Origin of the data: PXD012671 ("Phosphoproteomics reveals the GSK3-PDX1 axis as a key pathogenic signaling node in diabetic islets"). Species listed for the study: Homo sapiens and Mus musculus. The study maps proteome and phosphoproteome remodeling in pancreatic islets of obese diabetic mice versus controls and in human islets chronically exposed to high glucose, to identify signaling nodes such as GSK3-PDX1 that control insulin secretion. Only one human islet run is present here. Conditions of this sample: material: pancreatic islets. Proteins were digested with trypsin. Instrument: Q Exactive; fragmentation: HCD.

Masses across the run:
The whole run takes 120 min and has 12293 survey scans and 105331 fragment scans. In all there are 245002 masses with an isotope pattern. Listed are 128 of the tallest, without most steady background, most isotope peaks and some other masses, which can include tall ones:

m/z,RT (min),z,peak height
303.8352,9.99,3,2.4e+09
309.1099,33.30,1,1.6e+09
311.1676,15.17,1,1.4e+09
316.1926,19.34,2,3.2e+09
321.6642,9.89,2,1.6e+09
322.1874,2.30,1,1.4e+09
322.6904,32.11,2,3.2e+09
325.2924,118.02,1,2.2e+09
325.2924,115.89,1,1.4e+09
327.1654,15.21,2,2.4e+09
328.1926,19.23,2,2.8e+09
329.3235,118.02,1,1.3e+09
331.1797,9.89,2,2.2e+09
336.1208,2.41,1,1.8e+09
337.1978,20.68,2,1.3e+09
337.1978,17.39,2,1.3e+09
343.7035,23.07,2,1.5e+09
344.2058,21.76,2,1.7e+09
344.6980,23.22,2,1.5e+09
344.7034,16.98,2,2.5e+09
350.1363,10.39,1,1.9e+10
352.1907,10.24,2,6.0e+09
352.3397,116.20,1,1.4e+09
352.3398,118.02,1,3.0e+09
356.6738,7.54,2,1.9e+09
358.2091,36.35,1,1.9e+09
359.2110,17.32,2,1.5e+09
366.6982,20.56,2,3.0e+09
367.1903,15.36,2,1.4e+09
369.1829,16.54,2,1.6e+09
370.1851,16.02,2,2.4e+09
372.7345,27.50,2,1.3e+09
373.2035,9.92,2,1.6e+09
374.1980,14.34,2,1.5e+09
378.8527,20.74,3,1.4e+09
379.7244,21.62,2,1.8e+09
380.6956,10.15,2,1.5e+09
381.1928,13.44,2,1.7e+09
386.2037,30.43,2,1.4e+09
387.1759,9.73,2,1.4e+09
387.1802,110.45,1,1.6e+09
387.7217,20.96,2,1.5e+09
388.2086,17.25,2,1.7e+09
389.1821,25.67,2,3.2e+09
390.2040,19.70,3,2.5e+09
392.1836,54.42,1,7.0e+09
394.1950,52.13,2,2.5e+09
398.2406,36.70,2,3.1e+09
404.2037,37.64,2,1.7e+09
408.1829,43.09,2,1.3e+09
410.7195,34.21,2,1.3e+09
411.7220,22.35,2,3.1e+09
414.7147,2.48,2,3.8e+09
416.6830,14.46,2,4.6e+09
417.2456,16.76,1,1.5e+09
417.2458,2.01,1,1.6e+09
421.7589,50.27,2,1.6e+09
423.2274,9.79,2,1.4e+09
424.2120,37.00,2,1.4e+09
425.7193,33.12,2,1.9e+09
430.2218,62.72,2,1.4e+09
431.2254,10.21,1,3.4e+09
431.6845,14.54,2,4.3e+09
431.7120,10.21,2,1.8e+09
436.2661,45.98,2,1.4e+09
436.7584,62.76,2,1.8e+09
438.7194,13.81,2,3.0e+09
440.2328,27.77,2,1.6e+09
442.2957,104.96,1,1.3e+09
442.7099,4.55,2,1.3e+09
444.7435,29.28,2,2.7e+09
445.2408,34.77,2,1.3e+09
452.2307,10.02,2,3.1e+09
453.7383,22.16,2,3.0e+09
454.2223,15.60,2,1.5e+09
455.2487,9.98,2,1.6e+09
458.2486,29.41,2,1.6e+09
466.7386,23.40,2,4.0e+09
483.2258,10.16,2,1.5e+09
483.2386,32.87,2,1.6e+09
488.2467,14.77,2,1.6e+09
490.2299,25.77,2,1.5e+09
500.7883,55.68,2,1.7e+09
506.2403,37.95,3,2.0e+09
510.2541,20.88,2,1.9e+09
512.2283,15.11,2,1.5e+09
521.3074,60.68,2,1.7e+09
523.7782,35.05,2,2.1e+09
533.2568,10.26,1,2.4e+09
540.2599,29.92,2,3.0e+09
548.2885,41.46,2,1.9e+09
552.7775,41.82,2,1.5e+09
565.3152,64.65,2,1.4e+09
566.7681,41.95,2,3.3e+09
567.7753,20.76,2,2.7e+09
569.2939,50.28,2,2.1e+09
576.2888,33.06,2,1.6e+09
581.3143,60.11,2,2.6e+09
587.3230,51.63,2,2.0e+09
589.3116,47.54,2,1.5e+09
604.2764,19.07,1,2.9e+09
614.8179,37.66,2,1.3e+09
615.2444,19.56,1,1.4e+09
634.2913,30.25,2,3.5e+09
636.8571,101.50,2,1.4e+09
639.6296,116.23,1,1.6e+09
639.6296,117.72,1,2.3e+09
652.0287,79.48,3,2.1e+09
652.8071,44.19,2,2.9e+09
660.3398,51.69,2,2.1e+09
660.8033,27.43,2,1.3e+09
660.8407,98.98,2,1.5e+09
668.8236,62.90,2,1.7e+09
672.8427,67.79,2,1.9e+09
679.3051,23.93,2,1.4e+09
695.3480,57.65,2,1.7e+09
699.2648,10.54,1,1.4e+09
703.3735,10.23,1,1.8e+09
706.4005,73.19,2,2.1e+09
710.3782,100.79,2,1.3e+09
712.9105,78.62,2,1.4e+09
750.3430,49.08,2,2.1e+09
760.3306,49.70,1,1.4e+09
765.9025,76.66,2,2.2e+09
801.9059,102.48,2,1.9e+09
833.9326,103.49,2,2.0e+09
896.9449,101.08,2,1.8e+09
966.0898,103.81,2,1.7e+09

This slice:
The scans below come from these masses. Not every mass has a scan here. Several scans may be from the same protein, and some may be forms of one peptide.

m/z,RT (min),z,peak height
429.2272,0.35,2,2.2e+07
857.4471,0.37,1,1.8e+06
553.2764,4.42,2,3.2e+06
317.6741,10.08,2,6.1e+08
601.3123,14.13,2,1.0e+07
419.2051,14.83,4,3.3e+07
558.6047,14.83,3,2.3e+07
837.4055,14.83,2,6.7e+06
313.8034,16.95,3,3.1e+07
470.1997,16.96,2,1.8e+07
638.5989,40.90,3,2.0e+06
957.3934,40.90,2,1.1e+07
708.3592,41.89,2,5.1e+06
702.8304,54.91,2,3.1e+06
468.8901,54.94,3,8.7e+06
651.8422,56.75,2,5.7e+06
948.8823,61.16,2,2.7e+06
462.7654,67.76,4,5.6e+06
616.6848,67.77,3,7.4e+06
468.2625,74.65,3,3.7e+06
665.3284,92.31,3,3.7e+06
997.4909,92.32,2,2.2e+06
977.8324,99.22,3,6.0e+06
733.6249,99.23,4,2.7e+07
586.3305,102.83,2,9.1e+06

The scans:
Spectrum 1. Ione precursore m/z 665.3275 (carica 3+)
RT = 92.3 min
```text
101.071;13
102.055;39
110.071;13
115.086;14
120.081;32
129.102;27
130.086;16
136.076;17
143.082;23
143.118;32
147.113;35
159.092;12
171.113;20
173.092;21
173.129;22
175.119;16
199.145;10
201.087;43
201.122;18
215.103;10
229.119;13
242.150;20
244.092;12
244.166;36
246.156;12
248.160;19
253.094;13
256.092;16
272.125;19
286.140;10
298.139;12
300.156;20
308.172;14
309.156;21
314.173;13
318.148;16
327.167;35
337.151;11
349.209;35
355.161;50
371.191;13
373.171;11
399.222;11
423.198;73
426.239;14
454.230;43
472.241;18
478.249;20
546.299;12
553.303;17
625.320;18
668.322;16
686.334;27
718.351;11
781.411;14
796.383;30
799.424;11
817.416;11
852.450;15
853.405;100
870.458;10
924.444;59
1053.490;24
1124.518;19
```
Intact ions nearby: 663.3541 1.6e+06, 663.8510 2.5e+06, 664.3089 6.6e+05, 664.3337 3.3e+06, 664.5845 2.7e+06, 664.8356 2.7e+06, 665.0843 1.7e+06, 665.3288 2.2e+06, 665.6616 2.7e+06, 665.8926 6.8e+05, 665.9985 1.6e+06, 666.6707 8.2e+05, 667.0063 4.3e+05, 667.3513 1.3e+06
Fragment annotation: y8 at 853.405, y9 at 924.444, b4-H2O at 355.161, internal-AE at 201.087, b5-H2O at 454.230, a1 at 102.055, y3 at 349.209, y1 at 147.113, imm F at 120.081, y7 at 796.383, b7 at 686.334, y1-H2O at 129.102, y10 at 1053.490, internal-AA at 143.082, internal-AE-CO at 173.092, internal-DLA at 300.156, y4 at 478.249, y2 at 248.160, internal-AAE at 272.125, y11 at 1124.518, b5 at 472.241, y5 at 625.320, internal-DL-CO at 201.122, b6-H2O at 553.303, b7-H2O at 668.322, y1-NH3 at 130.086, b3-H2O at 256.092, b9-H2O at 852.450, internal-AA-CO at 115.086, b8-H2O at 781.411, internal-VVD at 314.173, internal-DLAA at 371.191, internal-DL at 229.119, b8 at 799.424, internal-VDLA at 399.222, b4 at 373.171, b9 at 870.458, internal-VD at 215.103, internal-VV at 199.145
Proposed peptide: EGSVVVDLAAEAGGNFETTK (confidence 99%)

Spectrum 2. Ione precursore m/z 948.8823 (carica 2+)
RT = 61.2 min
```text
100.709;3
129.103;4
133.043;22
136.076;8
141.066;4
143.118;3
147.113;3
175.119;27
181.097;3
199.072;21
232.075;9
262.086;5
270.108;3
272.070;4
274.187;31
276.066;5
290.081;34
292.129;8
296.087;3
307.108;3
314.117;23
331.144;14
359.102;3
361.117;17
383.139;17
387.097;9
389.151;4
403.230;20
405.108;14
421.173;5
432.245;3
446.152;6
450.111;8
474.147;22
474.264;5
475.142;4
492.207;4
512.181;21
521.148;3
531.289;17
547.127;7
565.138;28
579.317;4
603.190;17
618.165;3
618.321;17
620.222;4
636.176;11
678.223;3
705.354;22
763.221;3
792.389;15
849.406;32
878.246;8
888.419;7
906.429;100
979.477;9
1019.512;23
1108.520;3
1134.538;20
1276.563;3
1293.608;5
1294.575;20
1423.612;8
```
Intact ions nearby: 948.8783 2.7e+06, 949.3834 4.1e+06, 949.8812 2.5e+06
Fragment annotation: y10 at 906.429, internal-C[Carbamidomethyl]E at 290.081, y9 at 849.406, y2 at 274.187, internal-C[Carbamidomethyl]EC[Carbamidomethyl]D at 565.138, y1 at 175.119, b3 at 314.117, y11 at 1019.512, b4 at 474.147, imm C(cam) at 133.043, y7 at 705.354, y13 at 1294.575, y3 at 403.230, y12 at 1134.538, b5 at 603.190, y5 at 531.289, y6 at 618.321, internal-AC[Carbamidomethyl]E at 361.117, y8 at 792.389, internal-VAC[Carbamidomethyl] at 331.144, internal-EC[Carbamidomethyl]D at 405.108, internal-EC[Carbamidomethyl]D-H2O at 387.097, internal-AC[Carbamidomethyl] at 232.075, internal-C[Carbamidomethyl]EC[Carbamidomethyl] at 450.111, b7 at 878.246, y14 at 1423.612, y10-H2O at 888.419, a4 at 446.152, internal-C[Carbamidomethyl]E-CO at 262.086, y4 at 474.264, internal-C[Carbamidomethyl]D at 276.066, internal-C[Carbamidomethyl]DL at 389.151, internal-C[Carbamidomethyl]E-H2O at 272.070, b6 at 763.221, y13-H2O at 1276.563, internal-AC[Carbamidomethyl]EC[Carbamidomethyl] at 521.148
Proposed peptide: C[Pyro-carbamidomethyl]VAC[Carbamidomethyl]EC[Carbamidomethyl]DLGGSSSGAEVR (confidence 70%); alternatively something unlisted (confidence 30%)

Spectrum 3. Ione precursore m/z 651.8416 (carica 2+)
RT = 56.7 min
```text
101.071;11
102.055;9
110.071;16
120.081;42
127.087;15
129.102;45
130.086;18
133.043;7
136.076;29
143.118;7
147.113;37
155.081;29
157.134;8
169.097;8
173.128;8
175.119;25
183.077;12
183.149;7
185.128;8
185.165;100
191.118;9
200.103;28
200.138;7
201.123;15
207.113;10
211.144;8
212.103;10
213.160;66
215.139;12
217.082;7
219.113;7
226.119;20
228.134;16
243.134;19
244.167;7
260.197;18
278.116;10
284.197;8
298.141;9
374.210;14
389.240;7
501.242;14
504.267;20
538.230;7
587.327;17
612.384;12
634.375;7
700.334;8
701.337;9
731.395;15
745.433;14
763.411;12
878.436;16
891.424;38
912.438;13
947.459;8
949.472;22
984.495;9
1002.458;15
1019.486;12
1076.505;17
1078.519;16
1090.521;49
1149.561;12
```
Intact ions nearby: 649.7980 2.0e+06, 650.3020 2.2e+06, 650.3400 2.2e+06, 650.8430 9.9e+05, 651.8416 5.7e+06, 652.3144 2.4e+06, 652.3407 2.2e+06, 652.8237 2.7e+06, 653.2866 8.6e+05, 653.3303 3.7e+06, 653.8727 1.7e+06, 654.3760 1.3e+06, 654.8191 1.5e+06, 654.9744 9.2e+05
Fragment annotation: a2 at 185.165, b2 at 213.160, y9 at 1090.521, y1-H2O at 129.102, y7 at 891.424, y1 at 147.113, y4 at 504.267, y2 at 260.197, y1-NH3 at 130.086, y8-NH3 at 1002.458, y6 at 731.395, y8-H2O++ at 501.242, y8 at 1019.486, imm Q at 101.071, imm E at 102.055, b3 at 284.197, y3 at 389.240, imm C(cam) at 133.043
Proposed peptide: VLAQC[Carbamidomethyl]NIDELK (confidence 99%)

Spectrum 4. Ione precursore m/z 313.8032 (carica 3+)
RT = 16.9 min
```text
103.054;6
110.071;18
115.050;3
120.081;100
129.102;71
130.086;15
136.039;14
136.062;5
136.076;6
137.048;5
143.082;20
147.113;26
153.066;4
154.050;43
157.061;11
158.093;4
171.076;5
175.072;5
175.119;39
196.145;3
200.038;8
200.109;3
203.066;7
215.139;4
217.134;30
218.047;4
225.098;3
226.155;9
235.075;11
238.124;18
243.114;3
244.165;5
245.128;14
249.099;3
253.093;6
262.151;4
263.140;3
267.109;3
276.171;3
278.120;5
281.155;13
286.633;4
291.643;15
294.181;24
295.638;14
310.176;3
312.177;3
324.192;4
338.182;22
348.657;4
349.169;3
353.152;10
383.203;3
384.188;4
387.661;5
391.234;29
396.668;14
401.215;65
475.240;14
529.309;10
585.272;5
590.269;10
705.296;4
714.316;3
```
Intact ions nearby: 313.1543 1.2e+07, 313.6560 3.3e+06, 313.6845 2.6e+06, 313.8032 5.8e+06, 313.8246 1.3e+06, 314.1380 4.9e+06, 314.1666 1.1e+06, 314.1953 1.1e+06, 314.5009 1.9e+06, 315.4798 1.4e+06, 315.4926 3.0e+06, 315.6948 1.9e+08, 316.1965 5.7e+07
Fragment annotation: imm F at 120.081, y1 at 175.119, y2 at 338.182, imm H at 110.071, y3++ at 238.124, y4++ at 295.638, y6++ at 396.668, y3 at 475.240, y4 at 590.269, y5++ at 353.152, imm Y at 136.076, y6-H2O++ at 387.661, y5 at 705.296, y1-NH3 at 158.093, y4-H2O++ at 286.633
Proposed peptide: FSDDHYR (confidence 99%)

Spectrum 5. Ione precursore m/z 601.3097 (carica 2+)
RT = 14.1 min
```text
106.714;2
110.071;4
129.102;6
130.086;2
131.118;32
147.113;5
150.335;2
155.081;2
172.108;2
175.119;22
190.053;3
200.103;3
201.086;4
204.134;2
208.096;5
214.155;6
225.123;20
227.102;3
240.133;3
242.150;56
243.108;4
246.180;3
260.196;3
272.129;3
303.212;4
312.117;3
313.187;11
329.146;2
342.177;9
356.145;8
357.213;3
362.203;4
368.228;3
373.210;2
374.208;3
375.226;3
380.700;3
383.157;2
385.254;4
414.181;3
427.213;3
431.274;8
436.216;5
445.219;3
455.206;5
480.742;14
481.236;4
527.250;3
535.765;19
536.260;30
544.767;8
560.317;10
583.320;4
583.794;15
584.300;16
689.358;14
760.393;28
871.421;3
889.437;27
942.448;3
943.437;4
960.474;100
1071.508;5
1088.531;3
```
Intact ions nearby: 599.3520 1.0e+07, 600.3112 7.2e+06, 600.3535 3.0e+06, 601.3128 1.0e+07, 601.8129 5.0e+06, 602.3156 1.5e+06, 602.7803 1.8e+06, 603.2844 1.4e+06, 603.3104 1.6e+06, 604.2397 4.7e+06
Fragment annotation: y8 at 960.474, b2 at 242.150, y9-NH3++ at 536.260, y6 at 760.393, y7 at 889.437, y1 at 175.119, b2-NH3 at 225.123, y9-H2O++ at 535.765, y5 at 689.358, y8++ at 480.742, b3 at 313.187, y4 at 560.317, y9++ at 544.767, y3 at 431.274, a2 at 214.155, y9-NH3 at 1071.508, y7-H2O++ at 436.216, internal-AE at 201.086, y2 at 303.212, y7-H2O at 871.421, y6++ at 380.700, y7++ at 445.219, y9 at 1088.531, internal-QA at 200.103, internal-QA-CO at 172.108, internal-QAE at 329.146
Proposed peptide: LQAEAEEQKR (confidence 90%)

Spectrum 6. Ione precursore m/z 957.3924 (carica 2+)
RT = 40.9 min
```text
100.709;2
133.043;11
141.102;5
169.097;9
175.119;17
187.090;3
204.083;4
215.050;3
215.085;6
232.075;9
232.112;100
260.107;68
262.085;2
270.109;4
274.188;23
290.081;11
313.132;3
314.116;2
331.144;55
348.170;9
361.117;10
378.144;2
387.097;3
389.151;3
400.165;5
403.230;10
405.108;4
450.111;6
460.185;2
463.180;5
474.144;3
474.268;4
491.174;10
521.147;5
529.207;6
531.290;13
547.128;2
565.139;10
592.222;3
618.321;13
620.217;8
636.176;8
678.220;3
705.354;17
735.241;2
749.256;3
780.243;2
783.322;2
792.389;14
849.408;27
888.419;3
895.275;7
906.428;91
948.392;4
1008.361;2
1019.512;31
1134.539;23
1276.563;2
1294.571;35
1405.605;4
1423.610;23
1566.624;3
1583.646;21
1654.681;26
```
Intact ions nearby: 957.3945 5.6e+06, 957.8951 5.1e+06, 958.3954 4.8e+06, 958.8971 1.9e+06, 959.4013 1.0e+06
Fragment annotation: a2 at 232.112, y10 at 906.428, b2 at 260.107, b3 at 331.144, y13 at 1294.571, y11 at 1019.512, y9 at 849.408, y16 at 1654.681, y12 at 1134.539, y2 at 274.188, y14 at 1423.610, y15 at 1583.646, y1 at 175.119, y7 at 705.354, y8 at 792.389, y6 at 618.321, y5 at 531.290, internal-C[Carbamidomethyl]E at 290.081, a1 at 133.043, internal-AC[Carbamidomethyl]E at 361.117, b4 at 491.174, y3 at 403.230, internal-C[Carbamidomethyl]EC[Carbamidomethyl]D at 565.139, internal-AC[Carbamidomethyl] at 232.075, b5 at 620.217, b7 at 895.275, internal-C[Carbamidomethyl]EC[Carbamidomethyl] at 450.111, a4 at 463.180, internal-AC[Carbamidomethyl]EC[Carbamidomethyl] at 521.147, y14-H2O at 1405.605, y4 at 474.268, p-H2O++ at 948.392, internal-EC[Carbamidomethyl]D at 405.108, internal-EC[Carbamidomethyl]D-H2O at 387.097, y10-H2O at 888.419, internal-C[Carbamidomethyl]DL at 389.151, y15-NH3 at 1566.624, b3-H2O at 313.132, a5 at 592.222, y15-H2O++ at 783.322, internal-VAC[Carbamidomethyl]E at 460.185, b8 at 1008.361, internal-C[Carbamidomethyl]E-CO at 262.085, y13-H2O at 1276.563, b6 at 780.243
Proposed peptide: C[Carbamidomethyl]VAC[Carbamidomethyl]EC[Carbamidomethyl]DLGGSSSGAEVR (confidence 99%)

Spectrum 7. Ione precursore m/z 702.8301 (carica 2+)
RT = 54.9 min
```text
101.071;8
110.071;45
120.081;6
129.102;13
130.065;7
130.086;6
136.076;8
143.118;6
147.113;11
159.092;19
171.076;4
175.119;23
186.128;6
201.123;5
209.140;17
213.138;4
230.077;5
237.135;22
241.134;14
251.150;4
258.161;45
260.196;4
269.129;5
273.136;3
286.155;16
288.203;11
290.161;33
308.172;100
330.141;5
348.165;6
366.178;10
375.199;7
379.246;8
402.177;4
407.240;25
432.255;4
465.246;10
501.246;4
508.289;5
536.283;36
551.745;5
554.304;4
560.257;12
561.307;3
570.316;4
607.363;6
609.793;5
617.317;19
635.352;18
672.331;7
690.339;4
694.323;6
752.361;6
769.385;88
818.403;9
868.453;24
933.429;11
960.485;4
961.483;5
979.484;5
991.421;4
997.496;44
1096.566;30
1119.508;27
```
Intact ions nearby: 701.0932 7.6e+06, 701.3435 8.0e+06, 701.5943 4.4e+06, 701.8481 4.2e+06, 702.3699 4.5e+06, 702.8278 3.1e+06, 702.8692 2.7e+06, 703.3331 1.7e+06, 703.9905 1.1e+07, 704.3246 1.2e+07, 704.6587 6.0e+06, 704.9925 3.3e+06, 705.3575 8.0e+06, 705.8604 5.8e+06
Fragment annotation: a2 at 258.161, y8 at 1119.508, imm W at 159.092, b2 at 286.155, y1-H2O at 129.102, y8++ at 560.257, y7 at 933.429, y1 at 147.113, y6 at 818.403, imm Q at 101.071, y5-H2O at 672.331, y1-NH3 at 130.086, p-NH3++ at 694.323, y8-NH3++ at 551.745, y9++ at 609.793, y5 at 690.339, y3 at 432.255
Proposed peptide: WVWDQEEERK (confidence 99%)
Probable second peptide in the scan: GIHVEVPPAEAER, 2+, precursor 702.37. Ions: y1 at 175.119, b3 at 308.172, y3 at 375.199, b4 at 407.240, b5 at 536.283, b6 at 635.352, y7 at 769.385, y8 at 868.453, y9 at 997.496, y10 at 1096.566

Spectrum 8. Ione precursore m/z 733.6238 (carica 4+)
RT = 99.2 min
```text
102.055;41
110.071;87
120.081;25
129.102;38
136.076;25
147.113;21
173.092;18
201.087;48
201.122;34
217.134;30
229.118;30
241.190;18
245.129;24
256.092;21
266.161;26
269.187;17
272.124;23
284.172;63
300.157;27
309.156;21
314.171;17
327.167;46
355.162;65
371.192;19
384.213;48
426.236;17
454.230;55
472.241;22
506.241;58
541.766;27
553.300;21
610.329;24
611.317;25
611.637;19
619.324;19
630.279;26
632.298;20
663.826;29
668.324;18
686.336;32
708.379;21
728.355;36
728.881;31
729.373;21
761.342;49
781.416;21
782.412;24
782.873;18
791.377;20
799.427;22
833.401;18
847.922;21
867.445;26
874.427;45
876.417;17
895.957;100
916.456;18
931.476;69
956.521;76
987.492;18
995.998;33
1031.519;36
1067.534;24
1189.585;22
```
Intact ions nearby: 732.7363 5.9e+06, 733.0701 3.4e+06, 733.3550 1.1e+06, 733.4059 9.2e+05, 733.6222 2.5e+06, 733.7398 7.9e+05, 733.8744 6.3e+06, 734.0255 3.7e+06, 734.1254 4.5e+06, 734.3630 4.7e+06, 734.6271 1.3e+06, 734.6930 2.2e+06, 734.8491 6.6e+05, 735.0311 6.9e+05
Relative to scan 1, this peptide measures about 937.51 Da heavier. Recurring here: that scan's b5, b7, b8 and y1.
Fragment annotation: y16++ at 895.957, imm H at 110.071, y8 at 956.521, y17++ at 931.476, b4-H2O at 355.162, y2 at 284.172, b5-H2O at 454.230, internal-AE at 201.087, a1 at 102.055, y1-H2O at 129.102, y19++ at 1031.519, internal-DL-CO at 201.122, y18++ at 995.998, b7 at 686.336, internal-DL at 229.118, internal-DLA at 300.157, y2-H2O at 266.161, y15++ at 867.445, imm Y at 136.076, imm F at 120.081, internal-AAE at 272.124, b5 at 472.241, b8 at 799.427, b8-H2O at 781.416, y1 at 147.113, b6-H2O at 553.300, p-NH3++++ at 729.373, y12++ at 708.379, b3-H2O at 256.092, internal-DLAA at 371.192, y18-NH3++ at 987.492, internal-AE-CO at 173.092, b7-H2O at 668.324, internal-VVD at 314.171
Proposed peptide: EGSVVVDLAAEAGGNFETTKPGELYIHK (confidence 90%)

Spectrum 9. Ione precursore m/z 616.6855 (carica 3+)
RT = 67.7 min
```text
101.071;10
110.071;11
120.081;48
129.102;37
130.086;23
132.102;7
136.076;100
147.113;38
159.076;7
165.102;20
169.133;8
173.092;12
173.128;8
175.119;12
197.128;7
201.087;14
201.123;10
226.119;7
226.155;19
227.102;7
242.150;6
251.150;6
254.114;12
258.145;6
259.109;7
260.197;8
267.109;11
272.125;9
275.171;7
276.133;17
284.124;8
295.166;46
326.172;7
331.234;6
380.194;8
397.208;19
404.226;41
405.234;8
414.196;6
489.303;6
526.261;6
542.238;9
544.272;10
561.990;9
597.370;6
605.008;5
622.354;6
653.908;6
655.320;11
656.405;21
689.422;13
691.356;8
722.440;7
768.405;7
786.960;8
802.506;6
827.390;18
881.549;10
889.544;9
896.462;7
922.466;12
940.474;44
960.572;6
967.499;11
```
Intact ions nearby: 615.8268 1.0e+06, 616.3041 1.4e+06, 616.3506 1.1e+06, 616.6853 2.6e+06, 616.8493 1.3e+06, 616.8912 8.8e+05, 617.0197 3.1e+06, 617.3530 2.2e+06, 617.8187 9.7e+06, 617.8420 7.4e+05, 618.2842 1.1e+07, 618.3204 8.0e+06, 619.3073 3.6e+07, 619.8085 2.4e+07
Fragment annotation: imm F at 120.081, y1 at 147.113, y1-H2O at 129.102, y1-NH3 at 130.086, y6 at 656.405, internal-PVEA at 397.208, b2 at 276.133, imm H at 110.071, b8 at 967.499, b5 at 655.320, y8 at 881.549, imm Q at 101.071, b4 at 542.238, internal-EHI at 380.194, y2 at 260.197, y14++ at 786.960, internal-PVE at 326.172, b2-NH3 at 259.109, b6 at 768.405, y13++ at 722.440, b7 at 896.462, internal-PKPVEA at 622.354, y3 at 331.234, y11++ at 597.370, y12++ at 653.908
Proposed peptide: FQEHIIQAPKPVEAIK (confidence 99%)

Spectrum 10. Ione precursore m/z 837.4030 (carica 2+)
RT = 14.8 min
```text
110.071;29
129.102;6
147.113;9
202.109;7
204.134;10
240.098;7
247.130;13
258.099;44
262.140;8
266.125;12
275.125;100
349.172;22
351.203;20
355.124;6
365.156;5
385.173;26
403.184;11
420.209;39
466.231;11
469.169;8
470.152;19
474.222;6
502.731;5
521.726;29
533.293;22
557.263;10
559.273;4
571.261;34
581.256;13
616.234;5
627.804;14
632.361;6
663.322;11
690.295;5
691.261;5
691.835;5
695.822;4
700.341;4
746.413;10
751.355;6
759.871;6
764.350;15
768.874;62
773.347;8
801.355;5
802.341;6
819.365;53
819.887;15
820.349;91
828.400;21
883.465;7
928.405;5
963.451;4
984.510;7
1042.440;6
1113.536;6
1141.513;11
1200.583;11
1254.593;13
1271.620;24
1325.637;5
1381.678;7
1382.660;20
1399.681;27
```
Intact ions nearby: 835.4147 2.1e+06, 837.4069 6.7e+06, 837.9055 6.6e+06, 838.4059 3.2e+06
Fragment annotation: b2 at 275.125, y14++ at 768.874, y4 at 420.209, b10++ at 571.261, b9++ at 521.726, imm H at 110.071, y13 at 1399.681, b3-H2O at 385.173, y12 at 1271.620, y5 at 533.293, y3 at 349.172, p-H2O++ at 828.400, y13-NH3 at 1382.660, b14++ at 764.350, b11++ at 627.804, b11 at 1254.593, a2 at 247.130, internal-HQ at 266.125, b12++ at 663.322, b10 at 1141.513, b3 at 403.184, y11 at 1200.583, y1 at 147.113, y2 at 262.140, y13-H2O at 1381.678, y8 at 883.465, y9 at 984.510, y1-H2O at 129.102, y14-H2O++ at 759.871, b9 at 1042.440, b4 at 474.222, y6 at 632.361, b12 at 1325.637, b6 at 690.295, y13-NH3++ at 691.835, b8 at 928.405, y13++ at 700.341
Proposed peptide: HHQASETHNVIASDK (confidence 99%)

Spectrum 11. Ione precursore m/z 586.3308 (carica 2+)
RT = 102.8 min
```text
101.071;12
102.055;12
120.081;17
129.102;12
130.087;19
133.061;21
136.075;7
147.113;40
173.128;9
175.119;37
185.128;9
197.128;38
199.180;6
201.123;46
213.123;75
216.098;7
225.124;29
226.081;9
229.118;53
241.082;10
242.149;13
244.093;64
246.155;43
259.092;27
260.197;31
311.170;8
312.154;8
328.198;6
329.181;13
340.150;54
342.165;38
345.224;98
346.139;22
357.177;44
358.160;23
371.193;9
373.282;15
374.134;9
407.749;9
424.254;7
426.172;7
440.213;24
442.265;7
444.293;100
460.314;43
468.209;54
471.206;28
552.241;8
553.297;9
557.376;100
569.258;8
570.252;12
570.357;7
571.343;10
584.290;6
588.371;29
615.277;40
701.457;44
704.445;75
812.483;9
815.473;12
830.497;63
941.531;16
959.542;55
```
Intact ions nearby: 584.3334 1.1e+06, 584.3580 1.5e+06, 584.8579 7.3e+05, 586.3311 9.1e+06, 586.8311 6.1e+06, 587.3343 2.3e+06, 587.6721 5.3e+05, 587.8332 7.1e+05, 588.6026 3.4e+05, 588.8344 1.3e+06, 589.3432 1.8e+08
Fragment annotation: y4 at 444.293, y5 at 557.376, y3 at 345.224, y6 at 704.445, b3-NH3 at 340.150, b4 at 468.209, internal-ID at 229.118, internal-ID-CO at 201.123, b3 at 357.177, y2 at 246.155, b5 at 615.277, y1 at 175.119, b2-NH3 at 225.124, a4 at 440.213, imm F at 120.081, a3 at 329.181, b2 at 242.149, a1 at 101.071, y7 at 815.473, internal-DQ[Ammonia-loss]F at 374.134, y3-NH3 at 328.198
Proposed peptide: QIDQ[Ammonia-loss]FLVVAR (confidence 40%); alternatively something unlisted (confidence 60%)

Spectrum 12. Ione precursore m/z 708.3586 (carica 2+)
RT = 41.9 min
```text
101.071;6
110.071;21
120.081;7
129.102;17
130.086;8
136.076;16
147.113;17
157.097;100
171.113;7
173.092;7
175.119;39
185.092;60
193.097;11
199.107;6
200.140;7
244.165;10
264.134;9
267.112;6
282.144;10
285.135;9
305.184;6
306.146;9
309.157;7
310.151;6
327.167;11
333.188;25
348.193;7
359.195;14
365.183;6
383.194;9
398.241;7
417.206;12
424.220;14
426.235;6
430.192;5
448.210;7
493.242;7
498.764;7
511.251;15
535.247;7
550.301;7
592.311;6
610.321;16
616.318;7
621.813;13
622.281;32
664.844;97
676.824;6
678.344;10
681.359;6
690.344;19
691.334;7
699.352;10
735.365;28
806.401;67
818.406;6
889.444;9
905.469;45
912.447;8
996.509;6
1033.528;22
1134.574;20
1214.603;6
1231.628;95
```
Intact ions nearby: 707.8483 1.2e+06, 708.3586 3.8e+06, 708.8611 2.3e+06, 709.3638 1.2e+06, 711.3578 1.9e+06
Fragment annotation: a2 at 157.097, y13++ at 664.844, y12 at 1231.628, y8 at 806.401, b2 at 185.092, y9 at 905.469, y1 at 175.119, y6 at 622.281, y7 at 735.365, y3 at 333.188, y10 at 1033.528, y11 at 1134.574, b6 at 610.321, b5 at 511.251, internal-PPTQ at 424.220, internal-AISS at 359.195, internal-PTQ at 327.167, b3 at 282.144, p-H2O++ at 699.352, b4 at 383.194, b3-H2O at 264.134, b5-H2O at 493.242, internal-VA at 171.113, y5 at 535.247, y12++ at 616.318, internal-PTQ-H2O at 309.157, b6-H2O at 592.311, b7 at 681.359, y12-NH3 at 1214.603, imm Q at 101.071, b4-H2O at 365.183, internal-PTQV at 426.235, internal-PT at 199.107
Proposed peptide: SPPTQVAISSDSAR (confidence 99%)

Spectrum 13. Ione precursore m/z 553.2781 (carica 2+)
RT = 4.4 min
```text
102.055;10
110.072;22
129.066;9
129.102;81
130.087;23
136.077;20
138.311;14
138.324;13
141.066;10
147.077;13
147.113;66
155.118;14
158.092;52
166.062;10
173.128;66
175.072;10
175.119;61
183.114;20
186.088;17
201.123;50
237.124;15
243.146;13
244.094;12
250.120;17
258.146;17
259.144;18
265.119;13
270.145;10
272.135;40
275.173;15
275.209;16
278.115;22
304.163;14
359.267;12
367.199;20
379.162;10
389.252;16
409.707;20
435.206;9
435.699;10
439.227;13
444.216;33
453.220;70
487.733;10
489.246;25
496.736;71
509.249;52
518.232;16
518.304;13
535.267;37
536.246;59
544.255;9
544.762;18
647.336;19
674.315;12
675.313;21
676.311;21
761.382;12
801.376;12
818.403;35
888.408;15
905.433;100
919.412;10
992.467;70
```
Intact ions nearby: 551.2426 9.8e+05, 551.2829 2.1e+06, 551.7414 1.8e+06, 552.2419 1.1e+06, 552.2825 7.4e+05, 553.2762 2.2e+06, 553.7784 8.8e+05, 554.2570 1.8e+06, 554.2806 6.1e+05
Fragment annotation: y8 at 905.433, y1-H2O at 129.102, y9++ at 496.736, y8++ at 453.220, y9 at 992.467, a2 at 173.128, y1 at 147.113, b2 at 201.123, y7 at 818.403, y8-H2O++ at 444.216, y1-NH3 at 130.087, b2-H2O at 183.114, y7++ at 409.707, y5 at 647.336, p-NH3++ at 544.762, y2 at 275.209, y3 at 389.252, y8-NH3 at 888.408, internal-SS-CO at 147.077, internal-NK at 243.146, internal-NE at 244.094, y6 at 761.382, y7-NH3 at 801.376, imm E at 102.055, b3-H2O at 270.145, internal-SS at 175.072, y9-H2O++ at 487.733
Proposed peptide: LSSGNEENKK (confidence 99%)

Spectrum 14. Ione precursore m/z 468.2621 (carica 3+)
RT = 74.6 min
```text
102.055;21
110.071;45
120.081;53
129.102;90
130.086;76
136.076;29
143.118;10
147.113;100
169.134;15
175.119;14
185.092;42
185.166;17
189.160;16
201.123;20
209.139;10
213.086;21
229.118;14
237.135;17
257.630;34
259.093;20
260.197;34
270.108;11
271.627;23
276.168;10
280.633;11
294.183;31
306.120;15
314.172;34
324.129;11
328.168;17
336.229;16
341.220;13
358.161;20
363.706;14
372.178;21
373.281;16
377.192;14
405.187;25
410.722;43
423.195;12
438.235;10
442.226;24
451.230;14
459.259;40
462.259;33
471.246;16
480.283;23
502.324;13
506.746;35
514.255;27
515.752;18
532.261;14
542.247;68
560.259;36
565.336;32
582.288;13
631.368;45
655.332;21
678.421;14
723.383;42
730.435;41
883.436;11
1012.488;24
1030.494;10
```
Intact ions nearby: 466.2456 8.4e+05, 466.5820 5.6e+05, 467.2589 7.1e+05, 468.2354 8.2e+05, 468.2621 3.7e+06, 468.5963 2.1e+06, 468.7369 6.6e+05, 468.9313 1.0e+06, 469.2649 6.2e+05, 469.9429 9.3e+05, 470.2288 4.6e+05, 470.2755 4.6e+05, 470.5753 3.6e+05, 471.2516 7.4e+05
Fragment annotation: y1 at 147.113, y1-H2O at 129.102, y1-NH3 at 130.086, b5-H2O at 542.247, y5 at 631.368, imm H at 110.071, y6 at 730.435, b5 at 560.259, b9-H2O++ at 506.746, y2 at 260.197, p-H2O+++ at 462.259, b4-H2O at 405.187, b8-H2O++ at 442.226, b9-H2O at 1012.488, b5-H2O++ at 271.627, b6-H2O at 655.332, internal-EEL at 372.178, a1 at 102.055, internal-VE-CO at 201.123, internal-EE at 259.093, internal-VEE at 358.161, b9++ at 515.752, b6-H2O++ at 328.168, internal-HV at 237.135, internal-IVEE at 471.246, y3 at 373.281, b3-H2O at 306.120, internal-VE at 229.118, b8++ at 451.230, a5 at 532.261, y4 at 502.324, b4 at 423.195, b5++ at 280.633, b3 at 324.129, b8-H2O at 883.436, b9 at 1030.494, internal-HV-CO at 209.139
Proposed peptide: EGHVHIVEELLK (confidence 99%)

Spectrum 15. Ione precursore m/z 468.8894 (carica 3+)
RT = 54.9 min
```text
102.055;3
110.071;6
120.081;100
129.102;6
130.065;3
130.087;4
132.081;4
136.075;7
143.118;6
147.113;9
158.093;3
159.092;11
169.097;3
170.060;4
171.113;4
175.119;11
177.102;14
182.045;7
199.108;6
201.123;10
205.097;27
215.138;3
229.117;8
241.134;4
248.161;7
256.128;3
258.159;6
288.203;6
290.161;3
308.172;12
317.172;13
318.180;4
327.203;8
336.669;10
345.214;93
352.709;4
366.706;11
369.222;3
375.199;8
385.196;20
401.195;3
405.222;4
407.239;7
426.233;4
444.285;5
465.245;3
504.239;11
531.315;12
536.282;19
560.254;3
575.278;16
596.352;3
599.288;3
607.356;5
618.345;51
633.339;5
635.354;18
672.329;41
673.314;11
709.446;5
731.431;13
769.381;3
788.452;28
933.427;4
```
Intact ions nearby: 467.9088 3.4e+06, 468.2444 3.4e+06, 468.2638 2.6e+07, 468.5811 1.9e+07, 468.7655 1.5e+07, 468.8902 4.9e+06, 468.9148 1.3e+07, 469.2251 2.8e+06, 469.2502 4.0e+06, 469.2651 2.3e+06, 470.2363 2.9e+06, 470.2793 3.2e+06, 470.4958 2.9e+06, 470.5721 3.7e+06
Same neutral mass as scan 7, in a different charge state and at about the same time. Shared peaks include that scan's y1, y7 and y8++.
Fragment annotation: y5-H2O at 672.329, imm W at 159.092, y5-NH3 at 673.314, y5-H2O++ at 336.669, y1 at 147.113, a2 at 258.159, y1-H2O at 129.102, y1-NH3 at 130.087, y7 at 933.427, imm E at 102.055, y8++ at 560.254, y6-NH3++ at 401.195
Proposed peptide: WVWDQEEERK (confidence 90%)
Probable second peptide in the scan: GIHVEVPPAEAER, 3+, precursor 468.58. Ions: b2 at 171.113, y1 at 175.119, b3 at 308.172, y3 at 375.199, b4 at 407.239, y4 at 504.239, b5 at 536.282, y5 at 575.278, b6 at 635.354, y7 at 769.381

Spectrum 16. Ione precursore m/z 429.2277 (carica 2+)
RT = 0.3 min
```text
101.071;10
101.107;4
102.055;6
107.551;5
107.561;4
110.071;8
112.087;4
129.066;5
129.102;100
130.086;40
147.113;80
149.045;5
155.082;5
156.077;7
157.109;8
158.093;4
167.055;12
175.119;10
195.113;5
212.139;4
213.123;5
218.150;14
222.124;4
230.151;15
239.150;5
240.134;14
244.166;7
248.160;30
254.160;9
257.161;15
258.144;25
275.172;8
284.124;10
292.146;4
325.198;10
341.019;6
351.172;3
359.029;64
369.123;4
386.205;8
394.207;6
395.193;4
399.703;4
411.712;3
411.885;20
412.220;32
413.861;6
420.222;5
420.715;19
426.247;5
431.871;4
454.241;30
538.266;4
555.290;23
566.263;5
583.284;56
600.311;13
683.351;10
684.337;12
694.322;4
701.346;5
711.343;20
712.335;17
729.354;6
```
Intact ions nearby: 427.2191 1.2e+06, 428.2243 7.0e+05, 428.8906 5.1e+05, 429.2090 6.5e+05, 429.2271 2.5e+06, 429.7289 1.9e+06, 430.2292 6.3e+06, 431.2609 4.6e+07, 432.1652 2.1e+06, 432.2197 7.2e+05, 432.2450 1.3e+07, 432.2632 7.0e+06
Fragment annotation: y1-H2O at 129.102, y1 at 147.113, b5 at 583.284, y1-NH3 at 130.086, b4 at 454.241, y2-NH3 at 258.144, a5 at 555.290, b6 at 711.343, p-NH3++ at 420.715, y2-H2O at 257.161, imm Q at 101.071, b3 at 325.198, a6 at 683.351, b2 at 254.160, y2 at 275.172, y3-H2O at 386.205, imm E at 102.055, a4 at 426.247, y6 at 701.346, p-H2O++ at 420.222, imm R-NH3 at 112.087, imm K at 101.107, b6-NH3 at 694.322, b5++ at 292.146
Proposed peptide: RPAEEQK (confidence 99%)

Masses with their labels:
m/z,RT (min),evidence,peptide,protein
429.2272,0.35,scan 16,RPAEEQK,LMO7
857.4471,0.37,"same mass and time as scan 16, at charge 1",RPAEEQK,LMO7
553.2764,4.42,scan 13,LSSGNEENKK,CHORDC1
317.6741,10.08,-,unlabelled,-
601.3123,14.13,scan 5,LQAEAEEQKR,LMO7
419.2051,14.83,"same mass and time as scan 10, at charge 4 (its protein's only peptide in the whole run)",HHQASETHNVIASDK,SLC39A9 (rests on one peptide)
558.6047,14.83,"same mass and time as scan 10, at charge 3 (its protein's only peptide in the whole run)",HHQASETHNVIASDK,SLC39A9 (rests on one peptide)
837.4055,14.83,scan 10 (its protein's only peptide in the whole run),HHQASETHNVIASDK,SLC39A9 (rests on one peptide)
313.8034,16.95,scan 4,FSDDHYR,NNT
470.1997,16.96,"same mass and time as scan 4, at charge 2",FSDDHYR,NNT
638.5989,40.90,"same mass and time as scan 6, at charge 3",C[Carbamidomethyl]VAC[Carbamidomethyl]EC[Carbamidomethyl]DLGGSSSGAEVR,LMO7
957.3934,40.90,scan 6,C[Carbamidomethyl]VAC[Carbamidomethyl]EC[Carbamidomethyl]DLGGSSSGAEVR,LMO7
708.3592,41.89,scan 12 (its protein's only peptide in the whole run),SPPTQVAISSDSAR,CCDC9B (rests on one peptide)
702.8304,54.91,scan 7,WVWDQEEERK,LMO7
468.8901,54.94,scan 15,WVWDQEEERK,LMO7
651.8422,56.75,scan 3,VLAQC[Carbamidomethyl]NIDELK,KIDINS220
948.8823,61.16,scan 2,C[Pyro-carbamidomethyl]VAC[Carbamidomethyl]EC[Carbamidomethyl]DLGGSSSGAEVR (uncertain),"LMO7, if the peptide is right"
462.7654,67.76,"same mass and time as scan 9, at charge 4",FQEHIIQAPKPVEAIK,CHORDC1
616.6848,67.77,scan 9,FQEHIIQAPKPVEAIK,CHORDC1
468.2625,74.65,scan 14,EGHVHIVEELLK,KIDINS220
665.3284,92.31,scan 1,EGSVVVDLAAEAGGNFETTK,NNT
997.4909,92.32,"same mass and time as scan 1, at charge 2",EGSVVVDLAAEAGGNFETTK,NNT
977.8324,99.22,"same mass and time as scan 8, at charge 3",EGSVVVDLAAEAGGNFETTKPGELYIHK,NNT
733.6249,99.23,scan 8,EGSVVVDLAAEAGGNFETTKPGELYIHK,NNT
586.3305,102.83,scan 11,QIDQ[Ammonia-loss]FLVVAR (only a guess),"MTA2 (or a close relative), if the peptide is right"

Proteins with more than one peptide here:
- Scans 1, 4 and 8: 3 peptides of NAD(P) transhydrogenase, mitochondrial (NNT, Q13423). These scans cover residues 101-107 and 339-366 of its 1086 residues.
- Scans 3 and 14: 2 peptides of Kinase D-interacting substrate of 220 kDa (KIDINS220, Q9ULH0). These scans cover residues 81-92 and 1246-1256 of its 1771 residues.
- Scans 5, 6, 7, 15 and 16: 4 peptides of LIM domain only protein 7 (LMO7, Q8WWI1). These scans cover residues 1223-1232, 1363-1378 and 1643-1660 of its 1683 residues. Scan 2 may belong here too.
- Scans 9 and 13: 2 peptides of Cysteine and histidine-rich domain-containing protein 1 (CHORDC1, Q9UHD1). These scans cover residues 92-107 and 135-144 of its 332 residues.